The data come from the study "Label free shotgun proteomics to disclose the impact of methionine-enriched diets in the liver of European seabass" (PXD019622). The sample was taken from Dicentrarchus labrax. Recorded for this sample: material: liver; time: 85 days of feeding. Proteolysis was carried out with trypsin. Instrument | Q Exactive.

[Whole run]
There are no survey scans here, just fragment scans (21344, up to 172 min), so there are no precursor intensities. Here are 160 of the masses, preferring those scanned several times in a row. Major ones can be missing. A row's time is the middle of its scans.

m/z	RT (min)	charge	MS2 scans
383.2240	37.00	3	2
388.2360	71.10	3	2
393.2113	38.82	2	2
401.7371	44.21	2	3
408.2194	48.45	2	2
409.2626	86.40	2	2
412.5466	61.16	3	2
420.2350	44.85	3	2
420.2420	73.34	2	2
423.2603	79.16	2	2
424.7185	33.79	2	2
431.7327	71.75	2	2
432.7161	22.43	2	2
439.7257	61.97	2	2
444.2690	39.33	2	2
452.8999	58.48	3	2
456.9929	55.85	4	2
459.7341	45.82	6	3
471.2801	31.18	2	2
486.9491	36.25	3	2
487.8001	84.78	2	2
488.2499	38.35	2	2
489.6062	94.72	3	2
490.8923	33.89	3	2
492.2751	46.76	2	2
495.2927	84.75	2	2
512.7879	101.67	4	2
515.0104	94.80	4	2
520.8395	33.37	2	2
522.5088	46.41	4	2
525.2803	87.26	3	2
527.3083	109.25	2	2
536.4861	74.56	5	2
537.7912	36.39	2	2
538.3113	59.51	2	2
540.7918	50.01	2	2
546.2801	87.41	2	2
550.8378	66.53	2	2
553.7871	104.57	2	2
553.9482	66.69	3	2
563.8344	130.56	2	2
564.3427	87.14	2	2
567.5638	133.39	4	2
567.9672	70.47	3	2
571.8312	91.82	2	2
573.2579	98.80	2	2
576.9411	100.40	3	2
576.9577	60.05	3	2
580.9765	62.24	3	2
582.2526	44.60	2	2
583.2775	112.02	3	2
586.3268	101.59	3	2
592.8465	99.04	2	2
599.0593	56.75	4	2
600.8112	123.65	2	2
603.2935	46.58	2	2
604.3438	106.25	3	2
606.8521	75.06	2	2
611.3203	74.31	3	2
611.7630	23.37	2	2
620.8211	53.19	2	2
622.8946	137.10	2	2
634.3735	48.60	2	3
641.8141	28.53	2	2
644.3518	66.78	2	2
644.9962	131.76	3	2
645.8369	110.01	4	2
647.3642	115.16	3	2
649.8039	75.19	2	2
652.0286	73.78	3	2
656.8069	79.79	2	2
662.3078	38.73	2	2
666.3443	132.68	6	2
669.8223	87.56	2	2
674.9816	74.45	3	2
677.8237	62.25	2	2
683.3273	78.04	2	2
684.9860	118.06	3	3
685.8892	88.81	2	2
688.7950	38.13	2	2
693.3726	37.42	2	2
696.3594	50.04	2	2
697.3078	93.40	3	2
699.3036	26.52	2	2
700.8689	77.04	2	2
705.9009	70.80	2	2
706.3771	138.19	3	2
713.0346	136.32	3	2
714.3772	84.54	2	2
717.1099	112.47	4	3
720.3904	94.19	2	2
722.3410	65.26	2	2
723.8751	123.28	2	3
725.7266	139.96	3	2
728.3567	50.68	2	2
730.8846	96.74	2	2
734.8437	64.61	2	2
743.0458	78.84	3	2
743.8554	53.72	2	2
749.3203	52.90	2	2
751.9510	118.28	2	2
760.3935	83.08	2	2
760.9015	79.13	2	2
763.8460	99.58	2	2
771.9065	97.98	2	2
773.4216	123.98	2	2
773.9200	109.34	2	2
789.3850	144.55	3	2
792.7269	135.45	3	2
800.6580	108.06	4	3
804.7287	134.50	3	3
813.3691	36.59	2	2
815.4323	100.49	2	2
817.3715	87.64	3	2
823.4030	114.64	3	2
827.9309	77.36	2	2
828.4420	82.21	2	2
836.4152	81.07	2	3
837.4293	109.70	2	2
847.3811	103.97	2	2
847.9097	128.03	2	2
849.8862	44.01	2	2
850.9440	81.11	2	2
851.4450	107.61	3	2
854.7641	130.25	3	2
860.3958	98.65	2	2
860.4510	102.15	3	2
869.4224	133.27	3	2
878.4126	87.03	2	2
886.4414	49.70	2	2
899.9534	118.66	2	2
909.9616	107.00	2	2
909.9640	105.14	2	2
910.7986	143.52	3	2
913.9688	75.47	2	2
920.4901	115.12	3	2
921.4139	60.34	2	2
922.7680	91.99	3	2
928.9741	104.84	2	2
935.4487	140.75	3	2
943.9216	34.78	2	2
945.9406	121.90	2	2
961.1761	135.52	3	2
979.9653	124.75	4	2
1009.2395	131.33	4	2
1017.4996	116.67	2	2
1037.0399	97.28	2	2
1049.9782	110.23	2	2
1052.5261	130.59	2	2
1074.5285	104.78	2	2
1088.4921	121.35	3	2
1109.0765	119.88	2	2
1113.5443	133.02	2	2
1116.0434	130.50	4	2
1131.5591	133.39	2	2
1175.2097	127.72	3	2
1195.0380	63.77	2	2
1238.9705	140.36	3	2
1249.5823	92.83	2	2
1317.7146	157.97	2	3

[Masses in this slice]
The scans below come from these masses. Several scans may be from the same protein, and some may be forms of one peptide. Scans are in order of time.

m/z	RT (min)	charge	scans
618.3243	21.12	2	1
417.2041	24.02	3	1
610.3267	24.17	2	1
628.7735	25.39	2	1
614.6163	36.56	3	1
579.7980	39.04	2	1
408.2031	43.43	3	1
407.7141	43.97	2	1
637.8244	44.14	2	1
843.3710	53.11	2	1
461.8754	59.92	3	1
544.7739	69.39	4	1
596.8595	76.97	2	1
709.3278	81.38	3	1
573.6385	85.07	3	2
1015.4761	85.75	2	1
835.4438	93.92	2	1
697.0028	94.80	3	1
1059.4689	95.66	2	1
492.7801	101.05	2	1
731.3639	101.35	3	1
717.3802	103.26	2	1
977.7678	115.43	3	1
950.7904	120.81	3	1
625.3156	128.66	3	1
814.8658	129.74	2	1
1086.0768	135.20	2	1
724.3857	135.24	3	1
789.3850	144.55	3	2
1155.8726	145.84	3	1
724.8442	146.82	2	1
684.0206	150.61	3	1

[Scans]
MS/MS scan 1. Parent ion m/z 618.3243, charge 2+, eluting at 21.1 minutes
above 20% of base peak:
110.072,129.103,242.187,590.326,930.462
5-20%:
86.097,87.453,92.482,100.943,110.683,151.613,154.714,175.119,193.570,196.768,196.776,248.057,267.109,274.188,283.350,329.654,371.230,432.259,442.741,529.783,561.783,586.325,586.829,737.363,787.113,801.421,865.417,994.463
ID: LKEQM[Oxidation]SAGSLR
Conf.: high, 99%
Alternatives: nothing close
From: Probable imidazolonepropionase (amdhd1, A0A8P4KDE5)
Annotated peaks:
- 175.12: y1
- 432.26: y4
- 590.33: y6
- 737.36: y7
- 865.42: y8
- 994.46: y9
- 561.78: y10++
- 242.19: b2
- 371.23: b3
- 801.42: y8-CH4SO
- 930.46: y9-CH4SO
- 529.78: y10-CH4SO++
- 586.33: precursor-CH4SO++
- 86.10: imm L/I
- 586.83: precursor-CH4SO++ isotope

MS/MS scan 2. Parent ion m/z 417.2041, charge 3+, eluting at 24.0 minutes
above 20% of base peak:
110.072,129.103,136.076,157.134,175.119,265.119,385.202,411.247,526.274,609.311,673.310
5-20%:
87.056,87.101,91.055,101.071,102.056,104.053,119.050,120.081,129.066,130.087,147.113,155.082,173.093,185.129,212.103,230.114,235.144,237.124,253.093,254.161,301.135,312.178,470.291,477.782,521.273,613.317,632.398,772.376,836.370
ID: LAGATYM[Oxidation]DVHR
Conf.: high, 99%
Alternatives: nothing close
From: Probable imidazolonepropionase (amdhd1, A0A8P4KDE5)
Annotated peaks:
- 175.12: y1
- 312.18: y2
- 411.25: y3
- 526.27: y4
- 673.31: y5
- 836.37: y6
- 185.13: b2
- 609.31: y5-CH4SO
- 772.38: y6-CH4SO
- 157.13: a2
- 101.07: AG-CO internal
- 129.07: AG internal
- 155.08: AT-H2O internal
- 173.09: AT internal
- 212.10: GAT-H2O internal
- 230.11: GAT internal
- 237.12: TY-CO internal
- 265.12: TY internal
- 104.05: imm M
- 110.07: imm H
- 136.08: imm Y

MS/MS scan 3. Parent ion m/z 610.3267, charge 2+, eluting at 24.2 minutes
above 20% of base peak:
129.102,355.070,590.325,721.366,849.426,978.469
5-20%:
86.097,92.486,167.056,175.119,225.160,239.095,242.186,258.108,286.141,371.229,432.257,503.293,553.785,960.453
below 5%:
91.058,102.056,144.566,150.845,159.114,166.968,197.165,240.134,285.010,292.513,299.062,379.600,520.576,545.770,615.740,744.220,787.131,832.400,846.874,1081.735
Against scan 1, the neutral mass is about 16.00 Da lighter. Recurring here: scan 1's b2, b3, y1, y4 and y6. Shifted by that mass, divided by the ion's charge: that scan's y7 to 721.37, y8 to 849.43, y9 to 978.47, y10++ to 553.79.
ID: LKEQMSAGSLR
Conf.: high, 99%
Alternatives: nothing close
From: Probable imidazolonepropionase (amdhd1, A0A8P4KDE5)
Annotated peaks:
- 175.12: y1
- 432.26: y4
- 503.29: y5
- 590.33: y6
- 721.37: y7
- 849.43: y8
- 978.47: y9
- 553.79: y10++
- 242.19: b2
- 371.23: b3
- 832.40: y8-NH3
- 960.45: y9-H2O
- 225.16: b2-NH3
- 258.11: EQ internal
- 86.10: imm L/I
- 102.06: imm E

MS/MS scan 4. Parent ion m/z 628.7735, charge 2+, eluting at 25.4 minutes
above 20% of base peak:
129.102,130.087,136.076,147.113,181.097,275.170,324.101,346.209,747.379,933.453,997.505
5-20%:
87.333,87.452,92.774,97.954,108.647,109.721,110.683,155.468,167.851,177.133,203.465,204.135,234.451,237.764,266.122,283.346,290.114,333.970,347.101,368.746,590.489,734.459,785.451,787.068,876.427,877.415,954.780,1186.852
ID: YC[Carbamidomethyl]GEC[Carbamidomethyl]IQAGAK
Conf.: high, 99%
Alternatives: nothing close
From: Integrin beta (ITGB1, A0A8C4DF75)
Annotated peaks:
- 147.11: y1
- 275.17: y3
- 346.21: y4
- 747.38: y7
- 876.43: y8
- 933.45: y9
- 324.10: b2
- 129.10: y1-H2O
- 130.09: y1-NH3
- 347.10: C[Carbamidomethyl]GE internal
- 136.08: imm Y

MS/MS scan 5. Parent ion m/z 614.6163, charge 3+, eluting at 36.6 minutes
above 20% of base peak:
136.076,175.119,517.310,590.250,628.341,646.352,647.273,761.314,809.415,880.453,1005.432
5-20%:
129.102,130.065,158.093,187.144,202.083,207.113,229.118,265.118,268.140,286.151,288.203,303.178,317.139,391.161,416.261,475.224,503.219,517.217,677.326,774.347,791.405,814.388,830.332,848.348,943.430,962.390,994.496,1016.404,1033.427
ID: RC[Carbamidomethyl]WSGNSNAYETIQR
Conf.: high, 99%
Alternatives: nothing close
From: Urocanate hydratase (A0A8C4FDF0)
Annotated peaks:
- 175.12: y1
- 303.18: y2
- 416.26: y3
- 517.31: y4
- 646.35: y5
- 809.42: y6
- 880.45: y7
- 994.50: y8
- 317.14: b2
- 503.22: b3
- 590.25: b4
- 647.27: b5
- 761.31: b6
- 848.35: b7
- 962.39: b8
- 1033.43: b9
- 517.22: b9++
- 158.09: y1-NH3
- 286.15: y2-NH3
- 628.34: y5-H2O
- 791.41: y6-H2O
- 830.33: b7-H2O
- 1016.40: b9-NH3
- 475.22: a3
- 1005.43: a9
- 202.08: NS internal
- 136.08: imm Y

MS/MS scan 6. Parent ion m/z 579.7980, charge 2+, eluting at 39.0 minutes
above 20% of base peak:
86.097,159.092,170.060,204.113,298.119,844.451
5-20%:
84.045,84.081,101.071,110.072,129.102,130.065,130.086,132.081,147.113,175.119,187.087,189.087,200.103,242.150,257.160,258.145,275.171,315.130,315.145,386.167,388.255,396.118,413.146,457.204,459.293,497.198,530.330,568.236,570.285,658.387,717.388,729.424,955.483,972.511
ID: WQDAQAALQK
Conf.: high, 99%
Alternatives: nothing close
From: Sorting nexin-1 (snx1a, A0A8C4IS51)
Annotated peaks:
- 147.11: y1
- 275.17: y2
- 388.26: y3
- 459.29: y4
- 530.33: y5
- 658.39: y6
- 729.42: y7
- 844.45: y8
- 972.51: y9
- 315.15: b2
- 129.10: y1-H2O
- 130.09: y1-NH3
- 257.16: y2-H2O
- 258.15: y2-NH3
- 955.48: y9-NH3
- 298.12: b2-NH3
- 413.15: b3-NH3
- 200.10: AQ internal
- 242.15: LQ internal
- 315.13: QDA internal
- 386.17: DAQA internal
- 84.05: imm Q-NH3
- 84.08: imm K-NH3
- 86.10: imm L/I
- 101.07: imm Q
- 159.09: imm W

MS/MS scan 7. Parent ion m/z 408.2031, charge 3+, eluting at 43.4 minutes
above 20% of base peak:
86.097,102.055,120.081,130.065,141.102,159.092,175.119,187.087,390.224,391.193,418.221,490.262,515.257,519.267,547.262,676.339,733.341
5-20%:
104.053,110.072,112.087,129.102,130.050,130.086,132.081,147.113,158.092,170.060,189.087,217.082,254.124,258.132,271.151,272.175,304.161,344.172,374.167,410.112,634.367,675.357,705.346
ID: RNFEWVSER
Conf.: high, 99%
Alternatives: nothing close
From: PurE domain-containing protein (paics, A0A8C4F1X2)
Annotated peaks:
- 175.12: y1
- 304.16: y2
- 391.19: y3
- 490.26: y4
- 676.34: y5
- 271.15: b2
- 418.22: b3
- 547.26: b4
- 733.34: b5
- 158.09: y1-NH3
- 374.17: y3-NH3
- 254.12: b2-NH3
- 390.22: a3
- 519.27: a4
- 705.35: a5
- 189.09: SE-CO internal
- 217.08: SE internal
- 102.06: imm E
- 112.09: imm R-NH3
- 120.08: imm F
- 159.09: imm W

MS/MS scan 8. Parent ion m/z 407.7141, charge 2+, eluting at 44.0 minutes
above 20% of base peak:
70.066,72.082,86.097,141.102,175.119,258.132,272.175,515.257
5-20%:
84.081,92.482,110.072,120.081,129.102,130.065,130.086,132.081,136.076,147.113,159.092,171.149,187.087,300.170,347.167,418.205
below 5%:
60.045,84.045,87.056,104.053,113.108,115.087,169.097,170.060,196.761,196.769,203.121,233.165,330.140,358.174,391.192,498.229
ID: LWPAGDR
Conf.: fairly high, 90%
Alternatives: nothing close
From: PurE domain-containing protein (paics, A0A8C4F1X2)
Annotated peaks:
- 175.12: y1
- 347.17: y3
- 418.21: y4
- 515.26: y5
- 258.13: y5++
- 300.17: b2
- 330.14: y3-NH3
- 498.23: y5-NH3
- 272.18: a2
- 141.10: PA-CO internal
- 169.10: PA internal
- 70.07: imm P
- 86.10: imm L/I
- 159.09: imm W

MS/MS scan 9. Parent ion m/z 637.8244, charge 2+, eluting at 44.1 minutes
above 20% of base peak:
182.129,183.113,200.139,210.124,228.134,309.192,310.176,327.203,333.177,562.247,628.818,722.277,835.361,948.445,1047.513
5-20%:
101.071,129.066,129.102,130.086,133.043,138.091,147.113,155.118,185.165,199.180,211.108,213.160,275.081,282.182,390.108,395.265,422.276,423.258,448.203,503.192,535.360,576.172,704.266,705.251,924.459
ID: QVVLIC[Carbamidomethyl]NDGEK
Conf.: high, 99%
Alternatives: nothing close
From: Probable imidazolonepropionase (amdhd1, A0A8P4KDE5)
Annotated peaks:
- 147.11: y1
- 333.18: y3
- 448.20: y4
- 562.25: y5
- 722.28: y6
- 835.36: y7
- 948.45: y8
- 1047.51: y9
- 228.13: b2
- 327.20: b3
- 129.10: y1-H2O
- 130.09: y1-NH3
- 704.27: y6-H2O
- 705.25: y6-NH3
- 210.12: b2-H2O
- 211.11: b2-NH3
- 309.19: b3-H2O
- 310.18: b3-NH3
- 422.28: b4-H2O
- 423.26: b4-NH3
- 535.36: b5-H2O
- 924.46: b8-H2O
- 101.07: a1
- 200.14: a2
- 628.82: precursor-H2O++
- 185.17: VL-CO internal
- 213.16: VL internal
- 275.08: C[Carbamidomethyl]N internal
- 390.11: C[Carbamidomethyl]ND internal
- 503.19: IC[Carbamidomethyl]ND internal
- 133.04: imm C(cam)

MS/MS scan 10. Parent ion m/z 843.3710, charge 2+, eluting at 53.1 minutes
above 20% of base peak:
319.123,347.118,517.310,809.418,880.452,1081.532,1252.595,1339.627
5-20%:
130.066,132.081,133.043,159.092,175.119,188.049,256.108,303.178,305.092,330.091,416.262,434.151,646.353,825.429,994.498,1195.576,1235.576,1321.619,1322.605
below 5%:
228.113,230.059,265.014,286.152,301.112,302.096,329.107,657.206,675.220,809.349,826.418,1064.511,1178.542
Compared with scan 5, the neutral mass is about 156.10 Da lighter. Recurring here: scan 5's y1, y2, y3, y4, y5, y6, y7 and y8. Moved by the same mass: that scan's b3 to 347.12 (b2 here), b4 to 434.15 (b3 here).
ID: C[Carbamidomethyl]WSGNSNAYETIQR
Conf.: high, 99%
Alternatives: nothing close
From: Urocanate hydratase (A0A8C4FDF0)
Annotated peaks:
- 175.12: y1
- 303.18: y2
- 416.26: y3
- 517.31: y4
- 646.35: y5
- 809.42: y6
- 880.45: y7
- 994.50: y8
- 1081.53: y9
- 1195.58: y10
- 1252.60: y11
- 1339.63: y12
- 347.12: b2
- 434.15: b3
- 286.15: y2-NH3
- 1064.51: y9-NH3
- 1178.54: y10-NH3
- 1235.58: y11-NH3
- 1321.62: y12-H2O
- 1322.61: y12-NH3
- 329.11: b2-H2O
- 675.22: b6-NH3
- 133.04: a1
- 319.12: a2
- 159.09: imm W

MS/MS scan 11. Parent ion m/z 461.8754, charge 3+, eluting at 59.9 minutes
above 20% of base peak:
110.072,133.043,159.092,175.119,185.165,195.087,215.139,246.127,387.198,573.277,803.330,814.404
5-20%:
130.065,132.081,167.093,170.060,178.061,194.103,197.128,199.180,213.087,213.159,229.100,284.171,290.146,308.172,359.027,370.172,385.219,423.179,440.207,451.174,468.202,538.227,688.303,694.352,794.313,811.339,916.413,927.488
ID: C[Carbamidomethyl]LGHLDDWPDR
Conf.: high, 99%
Alternatives: nothing close
From: Glycogen debranching enzyme (agla, A0A8P4GJJ5)
Annotated peaks:
- 175.12: y1
- 290.15: y2
- 387.20: y3
- 194.10: y3++
- 573.28: y4
- 688.30: y5
- 803.33: y6
- 916.41: y7
- 468.20: b4
- 811.34: b7
- 370.17: y3-NH3
- 133.04: a1
- 246.13: a2
- 440.21: a4
- 167.09: GH-CO internal
- 195.09: GH internal
- 213.09: PD internal
- 308.17: LGH internal
- 110.07: imm H
- 159.09: imm W

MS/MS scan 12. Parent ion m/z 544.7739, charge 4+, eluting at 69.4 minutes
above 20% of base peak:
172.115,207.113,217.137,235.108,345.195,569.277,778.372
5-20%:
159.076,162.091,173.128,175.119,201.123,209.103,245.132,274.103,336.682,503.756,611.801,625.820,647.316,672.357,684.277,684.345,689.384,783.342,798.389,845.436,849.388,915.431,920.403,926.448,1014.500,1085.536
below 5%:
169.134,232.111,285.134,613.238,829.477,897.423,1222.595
ID: LSFHQANQLMTTDPNRFR
Conf.: fairly high, 90%
Alternatives: nothing close
From: Urocanate hydratase (A0A8C4FDF0)
Annotated peaks:
- 175.12: y1
- 689.38: y5
- 345.20: y5++
- 503.76: y8++
- 569.28: y9++
- 625.82: y10++
- 201.12: b2
- 684.35: b6
- 798.39: b7
- 926.45: b8
- 672.36: y5-NH3
- 336.68: y5-NH3++
- 173.13: a2
Likely interfering peptide: SFMISADMAHAVHPNYQEK (4+), giving b2 235.11, y6 778.37, y7 915.43, y8 1014.50, y9 1085.54, y10 1222.60

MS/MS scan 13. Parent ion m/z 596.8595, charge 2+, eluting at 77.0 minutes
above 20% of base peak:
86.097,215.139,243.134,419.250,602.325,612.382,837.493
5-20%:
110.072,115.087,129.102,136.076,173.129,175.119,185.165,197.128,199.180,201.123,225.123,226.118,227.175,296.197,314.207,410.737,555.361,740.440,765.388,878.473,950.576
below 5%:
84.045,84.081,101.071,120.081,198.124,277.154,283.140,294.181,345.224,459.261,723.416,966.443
ID: EILPQGPIAVR
Conf.: fairly high, 90%
Alternatives: nothing close
From: Enoyl CoA hydratase domain containing 2 (echdc2, A0A8P4G9I0)
Annotated peaks:
- 175.12: y1
- 345.22: y3
- 555.36: y5
- 612.38: y6
- 740.44: y7
- 837.49: y8
- 419.25: y8++
- 950.58: y9
- 243.13: b2
- 723.42: y7-NH3
- 410.74: y8-NH3++
- 225.12: b2-H2O
- 215.14: a2
- 198.12: PQ-CO internal
- 199.18: IL-CO internal
- 226.12: PQ internal
- 227.18: IL internal
- 283.14: PQG internal
- 84.05: imm E-H2O
- 86.10: imm L/I
- 101.07: imm Q
Likely interfering peptide: LSLLYPATTGR (2+), giving b2 201.12, b3 314.21, y6 602.33, y7 765.39, y8 878.47

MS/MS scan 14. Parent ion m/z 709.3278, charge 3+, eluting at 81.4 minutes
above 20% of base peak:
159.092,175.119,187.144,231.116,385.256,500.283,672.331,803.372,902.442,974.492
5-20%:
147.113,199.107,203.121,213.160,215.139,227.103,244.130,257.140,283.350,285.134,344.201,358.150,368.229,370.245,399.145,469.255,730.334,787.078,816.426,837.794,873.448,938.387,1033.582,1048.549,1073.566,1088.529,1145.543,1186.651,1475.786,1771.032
ID: TC[Carbamidomethyl]HFLAHNGWVMGDDPLR
Conf.: high, 99%
Alternatives: nothing close
From: Glycogen debranching enzyme (agla, A0A8P4GJJ5)
Annotated peaks:
- 175.12: y1
- 385.26: y3
- 500.28: y4
- 672.33: y6
- 803.37: y7
- 902.44: y8
- 1088.53: y9
- 1145.54: y10
- 399.15: b3
- 730.33: b6
- 368.23: y3-NH3
- 203.12: VM-CO internal
- 231.12: VM internal
- 257.14: HF-CO internal
- 285.13: HF internal
- 358.15: NGW internal
- 469.26: HFLA internal
- 159.09: imm W

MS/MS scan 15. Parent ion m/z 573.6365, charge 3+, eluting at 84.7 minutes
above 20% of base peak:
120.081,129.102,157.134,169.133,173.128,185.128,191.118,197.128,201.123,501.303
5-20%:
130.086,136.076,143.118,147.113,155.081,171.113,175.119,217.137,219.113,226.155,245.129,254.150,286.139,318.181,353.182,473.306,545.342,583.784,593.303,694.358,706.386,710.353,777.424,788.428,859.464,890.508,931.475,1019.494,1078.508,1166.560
ID: SLVPGVFC[Carbamidomethyl]AGADLKER
Conf.: high, 99%
Alternatives: nothing close
From: Enoyl CoA hydratase domain containing 2 (echdc2, A0A8P4G9I0)
Annotated peaks:
- 175.12: y1
- 545.34: y4
- 788.43: y7
- 859.46: y8
- 1019.49: y9
- 1166.56: y10
- 583.78: y10++
- 710.35: y13++
- 201.12: b2
- 931.48: b9
- 173.13: a2
- 254.15: VPG internal
- 120.08: imm F

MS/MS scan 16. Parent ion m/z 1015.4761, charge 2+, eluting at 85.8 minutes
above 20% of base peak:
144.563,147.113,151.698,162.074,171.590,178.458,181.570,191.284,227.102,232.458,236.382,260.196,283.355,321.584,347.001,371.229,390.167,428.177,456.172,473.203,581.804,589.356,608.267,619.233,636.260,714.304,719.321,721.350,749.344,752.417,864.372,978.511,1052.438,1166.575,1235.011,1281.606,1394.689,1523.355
ID: KDDNYIN[Deamidated]GMPEYTVEIK
Conf.: high, 99%
Alternatives: nothing close
From: Glycogen debranching enzyme (agla, A0A8P4GJJ5)
Annotated peaks:
- 147.11: y1
- 260.20: y2
- 589.36: y5
- 752.42: y6
- 978.51: y8
- 1166.58: y10
- 1281.61: y11
- 1394.69: y12
- 473.20: b4
- 636.26: b5
- 749.34: b6
- 864.37: b7
- 1052.44: b9
- 371.23: y3-H2O
- 227.10: b2-NH3
- 456.17: b4-NH3
- 619.23: b5-NH3
- 608.27: a5
- 721.35: a6
- 390.17: PEY internal
- 719.32: PEYTVE internal

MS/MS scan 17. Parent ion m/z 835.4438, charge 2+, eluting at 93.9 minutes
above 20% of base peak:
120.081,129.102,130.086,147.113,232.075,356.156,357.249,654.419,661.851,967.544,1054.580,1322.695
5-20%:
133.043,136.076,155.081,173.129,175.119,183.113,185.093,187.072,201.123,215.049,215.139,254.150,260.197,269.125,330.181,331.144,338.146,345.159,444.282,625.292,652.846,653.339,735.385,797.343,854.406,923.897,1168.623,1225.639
ID: ISFPGNSPSEPLSPLK
Conf.: high, 99%
Alternatives: nothing close
From: PDZ GRASP-type domain-containing protein (LOC127373537, A0A8C4DF36)
Annotated peaks:
- 147.11: y1
- 260.20: y2
- 357.25: y3
- 444.28: y4
- 654.42: y6
- 967.54: y9
- 1054.58: y10
- 1168.62: y11
- 1225.64: y12
- 1322.70: y13
- 661.85: y13++
- 735.39: y14++
- 201.12: b2
- 129.10: y1-H2O
- 130.09: y1-NH3
- 652.85: y13-H2O++
- 653.34: y13-NH3++
- 183.11: b2-H2O
- 330.18: b3-H2O
- 173.13: a2
- 155.08: PG internal
- 185.09: SP internal
- 269.13: PGN internal
- 356.16: PGNS internal
- 120.08: imm F

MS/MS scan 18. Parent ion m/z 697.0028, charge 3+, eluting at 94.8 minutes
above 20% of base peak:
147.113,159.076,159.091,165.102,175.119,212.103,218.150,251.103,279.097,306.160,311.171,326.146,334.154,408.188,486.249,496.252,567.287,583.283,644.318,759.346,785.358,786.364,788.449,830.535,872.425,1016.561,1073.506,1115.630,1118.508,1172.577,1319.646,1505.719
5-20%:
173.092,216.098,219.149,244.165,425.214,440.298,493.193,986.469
ID: no confident match

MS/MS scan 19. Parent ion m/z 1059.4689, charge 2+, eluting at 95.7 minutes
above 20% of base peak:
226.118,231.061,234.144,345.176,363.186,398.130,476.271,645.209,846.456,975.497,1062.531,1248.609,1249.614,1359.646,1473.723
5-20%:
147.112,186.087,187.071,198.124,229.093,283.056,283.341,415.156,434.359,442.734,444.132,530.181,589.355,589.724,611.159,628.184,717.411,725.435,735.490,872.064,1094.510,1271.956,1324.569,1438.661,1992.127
ID: DDANNDPQWSEEQLLESK
Conf.: high, 99%
Alternatives: nothing close
From: PurE domain-containing protein (paics, A0A8C4F1X2)
Annotated peaks:
- 147.11: y1
- 234.14: y2
- 363.19: y3
- 476.27: y4
- 589.36: y5
- 717.41: y6
- 846.46: y7
- 975.50: y8
- 1062.53: y9
- 1248.61: y10
- 1473.72: y12
- 231.06: b2
- 530.18: b5
- 645.21: b6
- 345.18: y3-H2O
- 1359.65: y11-NH3
- 398.13: b4-H2O
- 628.18: b6-NH3
- 186.09: AN internal
- 187.07: DA internal
- 198.12: PQ-CO internal
- 226.12: PQ internal
- 229.09: NN internal
- 415.16: DANN internal
- 1249.61: y10 isotope

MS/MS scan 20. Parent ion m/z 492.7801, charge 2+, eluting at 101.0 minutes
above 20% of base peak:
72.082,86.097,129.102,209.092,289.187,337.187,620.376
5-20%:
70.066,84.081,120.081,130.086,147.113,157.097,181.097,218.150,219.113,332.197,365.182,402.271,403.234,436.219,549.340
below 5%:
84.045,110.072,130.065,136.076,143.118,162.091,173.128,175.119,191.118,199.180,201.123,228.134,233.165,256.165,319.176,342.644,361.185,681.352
ID: [Gln->pyro-Glu]-QPGVAFIAAK
Conf.: high, 99%
Alternatives: nothing close
From: Cathepsin D (ctsd, A0A8C4I4Q0)
Annotated peaks:
- 147.11: y1
- 218.15: y2
- 289.19: y3
- 402.27: y4
- 549.34: y5
- 620.38: y6
- 209.09: b2
- 365.18: b4
- 436.22: b5
- 129.10: y1-H2O
- 130.09: y1-NH3
- 201.12: y2-NH3
- 84.05: a1
- 181.10: a2
- 337.19: a4
- 157.10: GV internal
- 191.12: AF-CO internal
- 219.11: AF internal
- 228.13: GVA internal
- 256.17: IAA internal
- 332.20: AFI internal
- 403.23: AFIA internal
- 70.07: imm P
- 72.08: imm V
- 84.08: imm K-NH3
- 86.10: imm L/I
- 120.08: imm F

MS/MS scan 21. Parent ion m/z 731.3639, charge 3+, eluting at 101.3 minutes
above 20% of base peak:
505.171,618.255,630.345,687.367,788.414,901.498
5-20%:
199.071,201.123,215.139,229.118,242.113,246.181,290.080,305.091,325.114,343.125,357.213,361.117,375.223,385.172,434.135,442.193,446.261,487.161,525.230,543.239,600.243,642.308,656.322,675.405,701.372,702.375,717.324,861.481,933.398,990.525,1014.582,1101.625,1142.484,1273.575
ID: SGC[Carbamidomethyl]EAIVDTGTSLITGPSAEVK
Conf.: high, 99%
Alternatives: nothing close
From: Cathepsin D (ctsd, A0A8C4I4Q0)
Annotated peaks:
- 246.18: y2
- 375.22: y3
- 446.26: y4
- 630.35: y6
- 687.37: y7
- 788.41: y8
- 901.50: y9
- 1014.58: y10
- 305.09: b3
- 434.14: b4
- 505.17: b5
- 618.26: b6
- 717.32: b7
- 933.40: b9
- 357.21: y3-H2O
- 487.16: b5-H2O
- 600.24: b6-H2O
- 1273.58: b13-H2O
- 201.12: SL internal
- 215.14: IT internal
- 229.12: EV internal
- 242.11: GPS internal
- 290.08: C[Carbamidomethyl]E internal
- 361.12: C[Carbamidomethyl]EA internal
- 385.17: PSAE internal

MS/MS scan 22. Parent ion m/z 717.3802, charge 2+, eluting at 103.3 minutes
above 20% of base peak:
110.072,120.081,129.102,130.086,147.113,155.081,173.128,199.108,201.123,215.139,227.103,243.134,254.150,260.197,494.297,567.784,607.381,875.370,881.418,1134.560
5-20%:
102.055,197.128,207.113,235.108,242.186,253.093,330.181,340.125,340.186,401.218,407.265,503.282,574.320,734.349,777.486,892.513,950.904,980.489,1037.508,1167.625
Compared with scan 15, the neutral mass is about 285.14 Da lighter. Shared peaks include that scan's b2. Shifted by that mass: that scan's y4 to 260.20 (y2 here), y7 to 503.28 (y5 here), y8 to 574.32 (y6 here), y9 to 734.35 (y7 here), y10 to 881.42 (y8 here).
ID: SLVPGVFC[Carbamidomethyl]AGADLK
Conf.: high, 99%
Alternatives: nothing close
From: Enoyl CoA hydratase domain containing 2 (echdc2, A0A8P4G9I0)
Annotated peaks:
- 147.11: y1
- 260.20: y2
- 503.28: y5
- 574.32: y6
- 734.35: y7
- 881.42: y8
- 980.49: y9
- 1037.51: y10
- 1134.56: y11
- 567.78: y11++
- 201.12: b2
- 129.10: y1-H2O
- 130.09: y1-NH3
- 242.19: y2-H2O
- 173.13: a2
- 155.08: PG internal
- 197.13: VP internal
- 254.15: VPG internal
- 401.22: PGVF internal
- 120.08: imm F

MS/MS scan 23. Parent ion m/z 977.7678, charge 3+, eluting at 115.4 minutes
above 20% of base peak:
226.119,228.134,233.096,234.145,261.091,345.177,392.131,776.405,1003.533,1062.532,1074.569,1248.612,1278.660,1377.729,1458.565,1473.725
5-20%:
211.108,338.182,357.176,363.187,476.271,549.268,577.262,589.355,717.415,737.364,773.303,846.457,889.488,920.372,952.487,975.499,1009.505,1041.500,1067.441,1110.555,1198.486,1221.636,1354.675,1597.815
Relative to scan 19, the neutral mass is about 813.36 Da heavier. Shared peaks include scan 19's y4, y5, y6, y7, y8, y9, y10 and y12. Moved by the same mass: scan 19's b6 to 1458.57 (b12 here).
ID: MEMFFKDDANNDPQWSEEQLLESK
Conf.: high, 99%
Alternatives: nothing close
From: PurE domain-containing protein (paics, A0A8C4F1X2)
Annotated peaks:
- 234.15: y2
- 363.19: y3
- 476.27: y4
- 589.36: y5
- 717.42: y6
- 846.46: y7
- 975.50: y8
- 1062.53: y9
- 1248.61: y10
- 1473.73: y12
- 737.36: y12++
- 261.09: b2
- 392.13: b3
- 1458.57: b12
- 345.18: y3-H2O
- 233.10: a2
- 226.12: PQ internal

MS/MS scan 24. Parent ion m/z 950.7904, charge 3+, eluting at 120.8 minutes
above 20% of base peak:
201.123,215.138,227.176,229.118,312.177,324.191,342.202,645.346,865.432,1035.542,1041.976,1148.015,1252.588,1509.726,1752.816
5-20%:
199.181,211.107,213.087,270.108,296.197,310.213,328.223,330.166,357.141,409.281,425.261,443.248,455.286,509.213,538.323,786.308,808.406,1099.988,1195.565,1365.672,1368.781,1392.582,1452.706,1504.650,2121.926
ID: EVIITPN[Deamidated]GSWGGEGSLGC[Carbamidomethyl]GIGYGYLHR
Conf.: fairly high, 90%
Alternatives: nothing close
From: PDZ GRASP-type domain-containing protein (LOC127373537, A0A8C4DF36)
Annotated peaks:
- 312.18: y2
- 425.26: y3
- 645.35: y5
- 808.41: y6
- 865.43: y7
- 1035.54: y9
- 1195.57: y10
- 1252.59: y11
- 1365.67: y12
- 1452.71: y13
- 1509.73: y14
- 1752.82: y17
- 1041.98: y20++
- 1148.02: y22++
- 229.12: b2
- 342.20: b3
- 455.29: b4
- 211.11: b2-H2O
- 324.19: b3-H2O
- 538.32: b5-H2O
- 201.12: a2
- 199.18: II-CO internal
- 213.09: PN[Deamidated] internal
- 215.14: IT internal
- 227.18: II internal
- 270.11: PN[Deamidated]G internal
- 310.21: IIT-H2O internal
- 328.22: IIT internal
- 357.14: PN[Deamidated]GS internal

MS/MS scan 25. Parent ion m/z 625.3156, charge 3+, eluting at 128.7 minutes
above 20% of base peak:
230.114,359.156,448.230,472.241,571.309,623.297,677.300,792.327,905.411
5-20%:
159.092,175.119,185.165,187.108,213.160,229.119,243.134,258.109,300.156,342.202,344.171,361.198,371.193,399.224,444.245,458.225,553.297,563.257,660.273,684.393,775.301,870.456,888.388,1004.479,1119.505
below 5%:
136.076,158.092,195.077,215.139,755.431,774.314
ID: TQEIVLADVIDNDSWR
Conf.: high, 99%
Alternatives: nothing close
From: PurE domain-containing protein (paics, A0A8C4F1X2)
Annotated peaks:
- 175.12: y1
- 361.20: y2
- 448.23: y3
- 563.26: y4
- 677.30: y5
- 792.33: y6
- 905.41: y7
- 1004.48: y8
- 1119.51: y9
- 230.11: b2
- 359.16: b3
- 472.24: b4
- 571.31: b5
- 684.39: b6
- 755.43: b7
- 870.46: b8
- 158.09: y1-NH3
- 344.17: y2-NH3
- 660.27: y5-NH3
- 774.31: y6-H2O
- 775.30: y6-NH3
- 888.39: y7-NH3
- 553.30: b5-H2O
- 444.25: a4
- 185.17: IV-CO internal
- 213.16: IV internal
- 215.14: EI-CO internal
- 229.12: ID internal
- 243.13: EI internal
- 258.11: QE internal
- 300.16: LAD internal
- 342.20: EIV internal
- 371.19: QEI internal
- 399.22: VLAD internal
- 159.09: imm W

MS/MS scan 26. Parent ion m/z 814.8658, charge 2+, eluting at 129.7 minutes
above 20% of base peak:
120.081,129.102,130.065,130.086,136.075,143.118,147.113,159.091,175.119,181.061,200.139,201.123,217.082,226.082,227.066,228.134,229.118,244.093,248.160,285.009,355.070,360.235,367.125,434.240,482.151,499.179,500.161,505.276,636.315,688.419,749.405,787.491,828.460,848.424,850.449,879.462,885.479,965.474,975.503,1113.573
ID: QDGTDFDTLMAWTK
Conf.: high, 99%
Alternatives: nothing close
From: aromatase (A0A8C4FB56)
Annotated peaks:
- 147.11: y1
- 248.16: y2
- 434.24: y3
- 505.28: y4
- 636.32: y5
- 749.41: y6
- 850.45: y7
- 965.47: y8
- 244.09: b2
- 129.10: y1-H2O
- 130.09: y1-NH3
- 226.08: b2-H2O
- 227.07: b2-NH3
- 499.18: b5-H2O
- 500.16: b5-NH3
- 217.08: TD internal
- 120.08: imm F
- 159.09: imm W

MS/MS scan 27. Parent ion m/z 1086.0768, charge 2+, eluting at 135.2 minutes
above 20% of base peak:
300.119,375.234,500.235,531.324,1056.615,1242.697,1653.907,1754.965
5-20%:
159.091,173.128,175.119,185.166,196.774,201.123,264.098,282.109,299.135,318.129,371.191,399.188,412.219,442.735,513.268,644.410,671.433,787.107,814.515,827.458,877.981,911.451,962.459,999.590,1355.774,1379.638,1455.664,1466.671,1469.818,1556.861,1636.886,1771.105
ID: ESTVTPSNLWGGQGLLGVSIR
Conf.: high, 99%
Alternatives: nothing close
From: PDZ GRASP-type domain-containing protein (LOC127373537, A0A8C4DF36)
Annotated peaks:
- 175.12: y1
- 375.23: y3
- 531.32: y5
- 644.41: y6
- 814.52: y8
- 999.59: y10
- 1056.62: y11
- 1242.70: y12
- 1355.77: y13
- 1469.82: y14
- 1556.86: y15
- 1653.91: y16
- 827.46: y16++
- 1754.97: y17
- 877.98: y17++
- 318.13: b3
- 1636.89: y16-NH3
- 300.12: b3-H2O
- 399.19: b4-H2O
- 500.24: b5-H2O
- 911.45: b9-H2O
- 173.13: TV-CO internal
- 201.12: TV internal
- 299.14: PSN internal
- 412.22: PSNL internal
- 159.09: imm W

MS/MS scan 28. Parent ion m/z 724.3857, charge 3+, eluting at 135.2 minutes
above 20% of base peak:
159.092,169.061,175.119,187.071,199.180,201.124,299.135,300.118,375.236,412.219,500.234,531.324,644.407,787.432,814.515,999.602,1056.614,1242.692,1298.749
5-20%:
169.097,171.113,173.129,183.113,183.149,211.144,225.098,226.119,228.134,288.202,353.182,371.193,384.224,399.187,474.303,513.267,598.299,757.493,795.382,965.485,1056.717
Same neutral mass as scan 27, at another charge and at about the same time. Shared peaks include scan 27's y1, y3, y5, y6, y8, y10, y11 and y12.
ID: ESTVTPSNLWGGQGLLGVSIR
Conf.: high, 99%
Alternatives: nothing close
From: PDZ GRASP-type domain-containing protein (LOC127373537, A0A8C4DF36)
Annotated peaks:
- 175.12: y1
- 288.20: y2
- 375.24: y3
- 474.30: y4
- 531.32: y5
- 644.41: y6
- 757.49: y7
- 814.52: y8
- 999.60: y10
- 1056.61: y11
- 1242.69: y12
- 300.12: b3-H2O
- 399.19: b4-H2O
- 500.23: b5-H2O
- 171.11: GL internal
- 173.13: TV-CO internal
- 183.11: TV-H2O internal
- 201.12: TV internal
- 228.13: NL internal
- 299.14: PSN internal
- 412.22: PSNL internal
- 598.30: PSNLW internal
- 159.09: imm W

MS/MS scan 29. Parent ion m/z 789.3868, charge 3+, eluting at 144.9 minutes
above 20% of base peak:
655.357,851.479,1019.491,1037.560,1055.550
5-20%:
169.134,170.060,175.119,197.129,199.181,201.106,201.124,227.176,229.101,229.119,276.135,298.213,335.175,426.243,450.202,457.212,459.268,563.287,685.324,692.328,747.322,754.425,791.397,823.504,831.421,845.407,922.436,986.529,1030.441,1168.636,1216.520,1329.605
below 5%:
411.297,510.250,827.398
ID: GFNYHQGPEWLWPVGYFLR
Conf.: fairly high, 90%
Alternatives: nothing close
From: Glycogen debranching enzyme (agla, A0A8P4GJJ5)
Annotated peaks:
- 175.12: y1
- 655.36: y5
- 754.43: y6
- 851.48: y7
- 426.24: y7++
- 1037.56: y8
- 747.32: b6
- 1030.44: b9
- 1216.52: b10
- 1329.61: b11
- 169.13: PV-CO internal
- 197.13: PV internal

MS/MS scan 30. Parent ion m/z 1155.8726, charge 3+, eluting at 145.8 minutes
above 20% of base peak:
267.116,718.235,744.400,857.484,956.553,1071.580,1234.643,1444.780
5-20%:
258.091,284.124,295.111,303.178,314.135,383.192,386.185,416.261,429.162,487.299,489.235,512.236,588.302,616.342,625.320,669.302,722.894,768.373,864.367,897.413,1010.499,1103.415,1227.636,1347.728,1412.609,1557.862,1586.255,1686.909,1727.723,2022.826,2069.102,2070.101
ID: MYPTDDC[Carbamidomethyl]EPC[Carbamidomethyl]KPGEVELPLYDVIQEALQR
Conf.: high, 99%
Alternatives: nothing close
From: Glycogen debranching enzyme (agla, A0A8P4GJJ5)
Annotated peaks:
- 303.18: y2
- 416.26: y3
- 487.30: y4
- 616.34: y5
- 744.40: y6
- 857.48: y7
- 956.55: y8
- 1071.58: y9
- 1234.64: y10
- 1347.73: y11
- 1444.78: y12
- 722.89: y12++
- 1557.86: y13
- 1686.91: y14
- 2069.10: y18
- 1227.64: y21++
- 1586.26: y27++
- 295.11: b2
- 267.12: a2
- 258.09: PC[Carbamidomethyl] internal
- 284.12: PGE internal
- 314.14: PTD internal
- 383.19: PGEV internal
- 386.19: PC[Carbamidomethyl]K internal
- 429.16: PTDD internal
- 489.24: PLYD internal
- 512.24: PGEVE internal
- 588.30: PLYDV internal
- 625.32: PGEVEL internal
- 669.30: PC[Carbamidomethyl]KPGE internal
- 718.24: PTDDC[Carbamidomethyl]E internal
- 2070.10: y18 isotope

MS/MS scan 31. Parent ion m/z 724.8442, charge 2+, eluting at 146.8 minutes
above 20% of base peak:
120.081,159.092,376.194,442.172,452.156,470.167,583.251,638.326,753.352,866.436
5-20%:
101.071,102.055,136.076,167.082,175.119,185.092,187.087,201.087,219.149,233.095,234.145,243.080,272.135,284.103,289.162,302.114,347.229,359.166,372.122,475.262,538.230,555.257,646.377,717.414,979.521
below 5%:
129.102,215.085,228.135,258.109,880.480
ID: [Gln->pyro-Glu]-QGDWLIDYVSNR
Conf.: high, 99%
Alternatives: nothing close
From: Glycogen debranching enzyme (agla, A0A8P4GJJ5)
Annotated peaks:
- 175.12: y1
- 289.16: y2
- 376.19: y3
- 475.26: y4
- 638.33: y5
- 753.35: y6
- 866.44: y7
- 979.52: y8
- 470.17: b4
- 583.25: b5
- 272.14: y2-NH3
- 359.17: y3-NH3
- 452.16: b4-H2O
- 442.17: a4
- 555.26: a5
- 302.11: DW internal
- 101.07: imm Q
- 136.08: imm Y
- 159.09: imm W

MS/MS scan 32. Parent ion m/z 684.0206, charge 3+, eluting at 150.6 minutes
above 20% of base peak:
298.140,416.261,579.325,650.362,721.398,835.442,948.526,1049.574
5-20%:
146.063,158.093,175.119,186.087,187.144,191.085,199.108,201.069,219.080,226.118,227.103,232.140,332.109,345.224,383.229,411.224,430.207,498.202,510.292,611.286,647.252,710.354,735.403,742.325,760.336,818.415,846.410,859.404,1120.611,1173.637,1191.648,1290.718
ID: MSMPEALVAATINAAYALGR
Conf.: high, 99%
Alternatives: nothing close
From: Probable imidazolonepropionase (amdhd1, A0A8P4KDE5)
Annotated peaks:
- 175.12: y1
- 232.14: y2
- 345.22: y3
- 416.26: y4
- 579.33: y5
- 650.36: y6
- 721.40: y7
- 835.44: y8
- 948.53: y9
- 1049.57: y10
- 1120.61: y11
- 1191.65: y12
- 1290.72: y13
- 219.08: b2
- 647.25: b6
- 760.34: b7
- 859.40: b8
- 158.09: y1-NH3
- 818.42: y8-NH3
- 1173.64: y12-H2O
- 201.07: b2-H2O
- 332.11: b3-H2O
- 742.33: b7-H2O
- 191.09: a2
- 186.09: NA internal
- 199.11: PE-CO internal
- 227.10: PE internal
- 298.14: PEA internal
- 411.22: PEAL internal
- 510.29: PEALV internal

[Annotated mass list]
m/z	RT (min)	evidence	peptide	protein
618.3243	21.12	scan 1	LKEQM[Oxidation]SAGSLR	amdhd1
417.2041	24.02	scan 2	LAGATYM[Oxidation]DVHR	amdhd1
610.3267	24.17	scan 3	LKEQMSAGSLR	amdhd1
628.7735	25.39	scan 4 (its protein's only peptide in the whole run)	YC[Carbamidomethyl]GEC[Carbamidomethyl]IQAGAK	ITGB1 (rests on one peptide)
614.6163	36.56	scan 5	RC[Carbamidomethyl]WSGNSNAYETIQR	Urocanate hydratase (A0A8C4FDF0)
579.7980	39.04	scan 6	WQDAQAALQK	snx1a
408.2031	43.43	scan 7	RNFEWVSER	paics
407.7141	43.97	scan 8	LWPAGDR	paics
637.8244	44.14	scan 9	QVVLIC[Carbamidomethyl]NDGEK	amdhd1
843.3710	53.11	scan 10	C[Carbamidomethyl]WSGNSNAYETIQR	Urocanate hydratase (A0A8C4FDF0)
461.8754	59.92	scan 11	C[Carbamidomethyl]LGHLDDWPDR	agla
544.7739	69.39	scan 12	LSFHQANQLMTTDPNRFR	Urocanate hydratase (A0A8C4FDF0)
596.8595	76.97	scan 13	EILPQGPIAVR	echdc2
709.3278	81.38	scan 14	TC[Carbamidomethyl]HFLAHNGWVMGDDPLR	agla
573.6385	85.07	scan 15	SLVPGVFC[Carbamidomethyl]AGADLKER	echdc2
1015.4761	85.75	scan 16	KDDNYIN[Deamidated]GMPEYTVEIK	agla
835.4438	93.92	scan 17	ISFPGNSPSEPLSPLK	PDZ GRASP-type domain-containing protein (A0A8C4DF36)
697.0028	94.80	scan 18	unassigned	-
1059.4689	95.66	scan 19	DDANNDPQWSEEQLLESK	paics
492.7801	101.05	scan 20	[Gln->pyro-Glu]-QPGVAFIAAK	ctsd
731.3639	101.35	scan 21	SGC[Carbamidomethyl]EAIVDTGTSLITGPSAEVK	ctsd
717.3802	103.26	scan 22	SLVPGVFC[Carbamidomethyl]AGADLK	echdc2
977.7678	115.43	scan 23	MEMFFKDDANNDPQWSEEQLLESK	paics
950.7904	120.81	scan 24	EVIITPN[Deamidated]GSWGGEGSLGC[Carbamidomethyl]GIGYGYLHR	PDZ GRASP-type domain-containing protein (A0A8C4DF36)
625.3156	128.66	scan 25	TQEIVLADVIDNDSWR	paics
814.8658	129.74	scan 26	QDGTDFDTLMAWTK	aromatase (A0A8C4FB56)
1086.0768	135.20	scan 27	ESTVTPSNLWGGQGLLGVSIR	PDZ GRASP-type domain-containing protein (A0A8C4DF36)
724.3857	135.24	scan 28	ESTVTPSNLWGGQGLLGVSIR	PDZ GRASP-type domain-containing protein (A0A8C4DF36)
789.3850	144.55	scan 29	GFNYHQGPEWLWPVGYFLR	agla
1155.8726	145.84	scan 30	MYPTDDC[Carbamidomethyl]EPC[Carbamidomethyl]KPGEVELPLYDVIQEALQR	agla
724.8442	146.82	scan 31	[Gln->pyro-Glu]-QGDWLIDYVSNR	agla
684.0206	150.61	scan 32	MSMPEALVAATINAAYALGR	amdhd1

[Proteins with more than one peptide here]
- Scans 1, 2, 3, 9 and 32: 4 peptides of Probable imidazolonepropionase (amdhd1, A0A8P4KDE5). These scans cover residues 14-24, 104-114, 215-225 and 357-376 of its 432 residues.
- Scans 5, 10 and 12: 3 peptides of Urocanate hydratase (A0A8C4FDF0). These scans cover residues 491-508 and 765-779 of its 807 residues.
- Scans 7, 8, 19, 23 and 25: 5 peptides of PurE domain-containing protein (paics, A0A8C4F1X2). These scans cover residues 726-749, 800-822 and 847-855 of its 1025 residues.
- Scans 11, 14, 16, 29, 30 and 31: 6 peptides of Glycogen debranching enzyme (agla, A0A8P4GJJ5). These scans cover residues 139-149, 456-473, 795-811, 966-977, 1186-1214 and 1446-1464 of its 1534 residues.
- Scans 13, 15 and 22: 3 peptides of Enoyl CoA hydratase domain containing 2 (echdc2, A0A8P4G9I0). These scans cover residues 124-139 and 270-280 of its 332 residues.
- Scans 17, 24, 27 and 28: 3 peptides of PDZ GRASP-type domain-containing protein (LOC127373537, A0A8C4DF36). These scans cover residues 81-101, 175-201 and 213-228 of its 439 residues.
- Scans 20 and 21: 2 peptides of Cathepsin D (ctsd, A0A8C4I4Q0). These scans cover residues 174-183 and 277-298 of its 399 residues.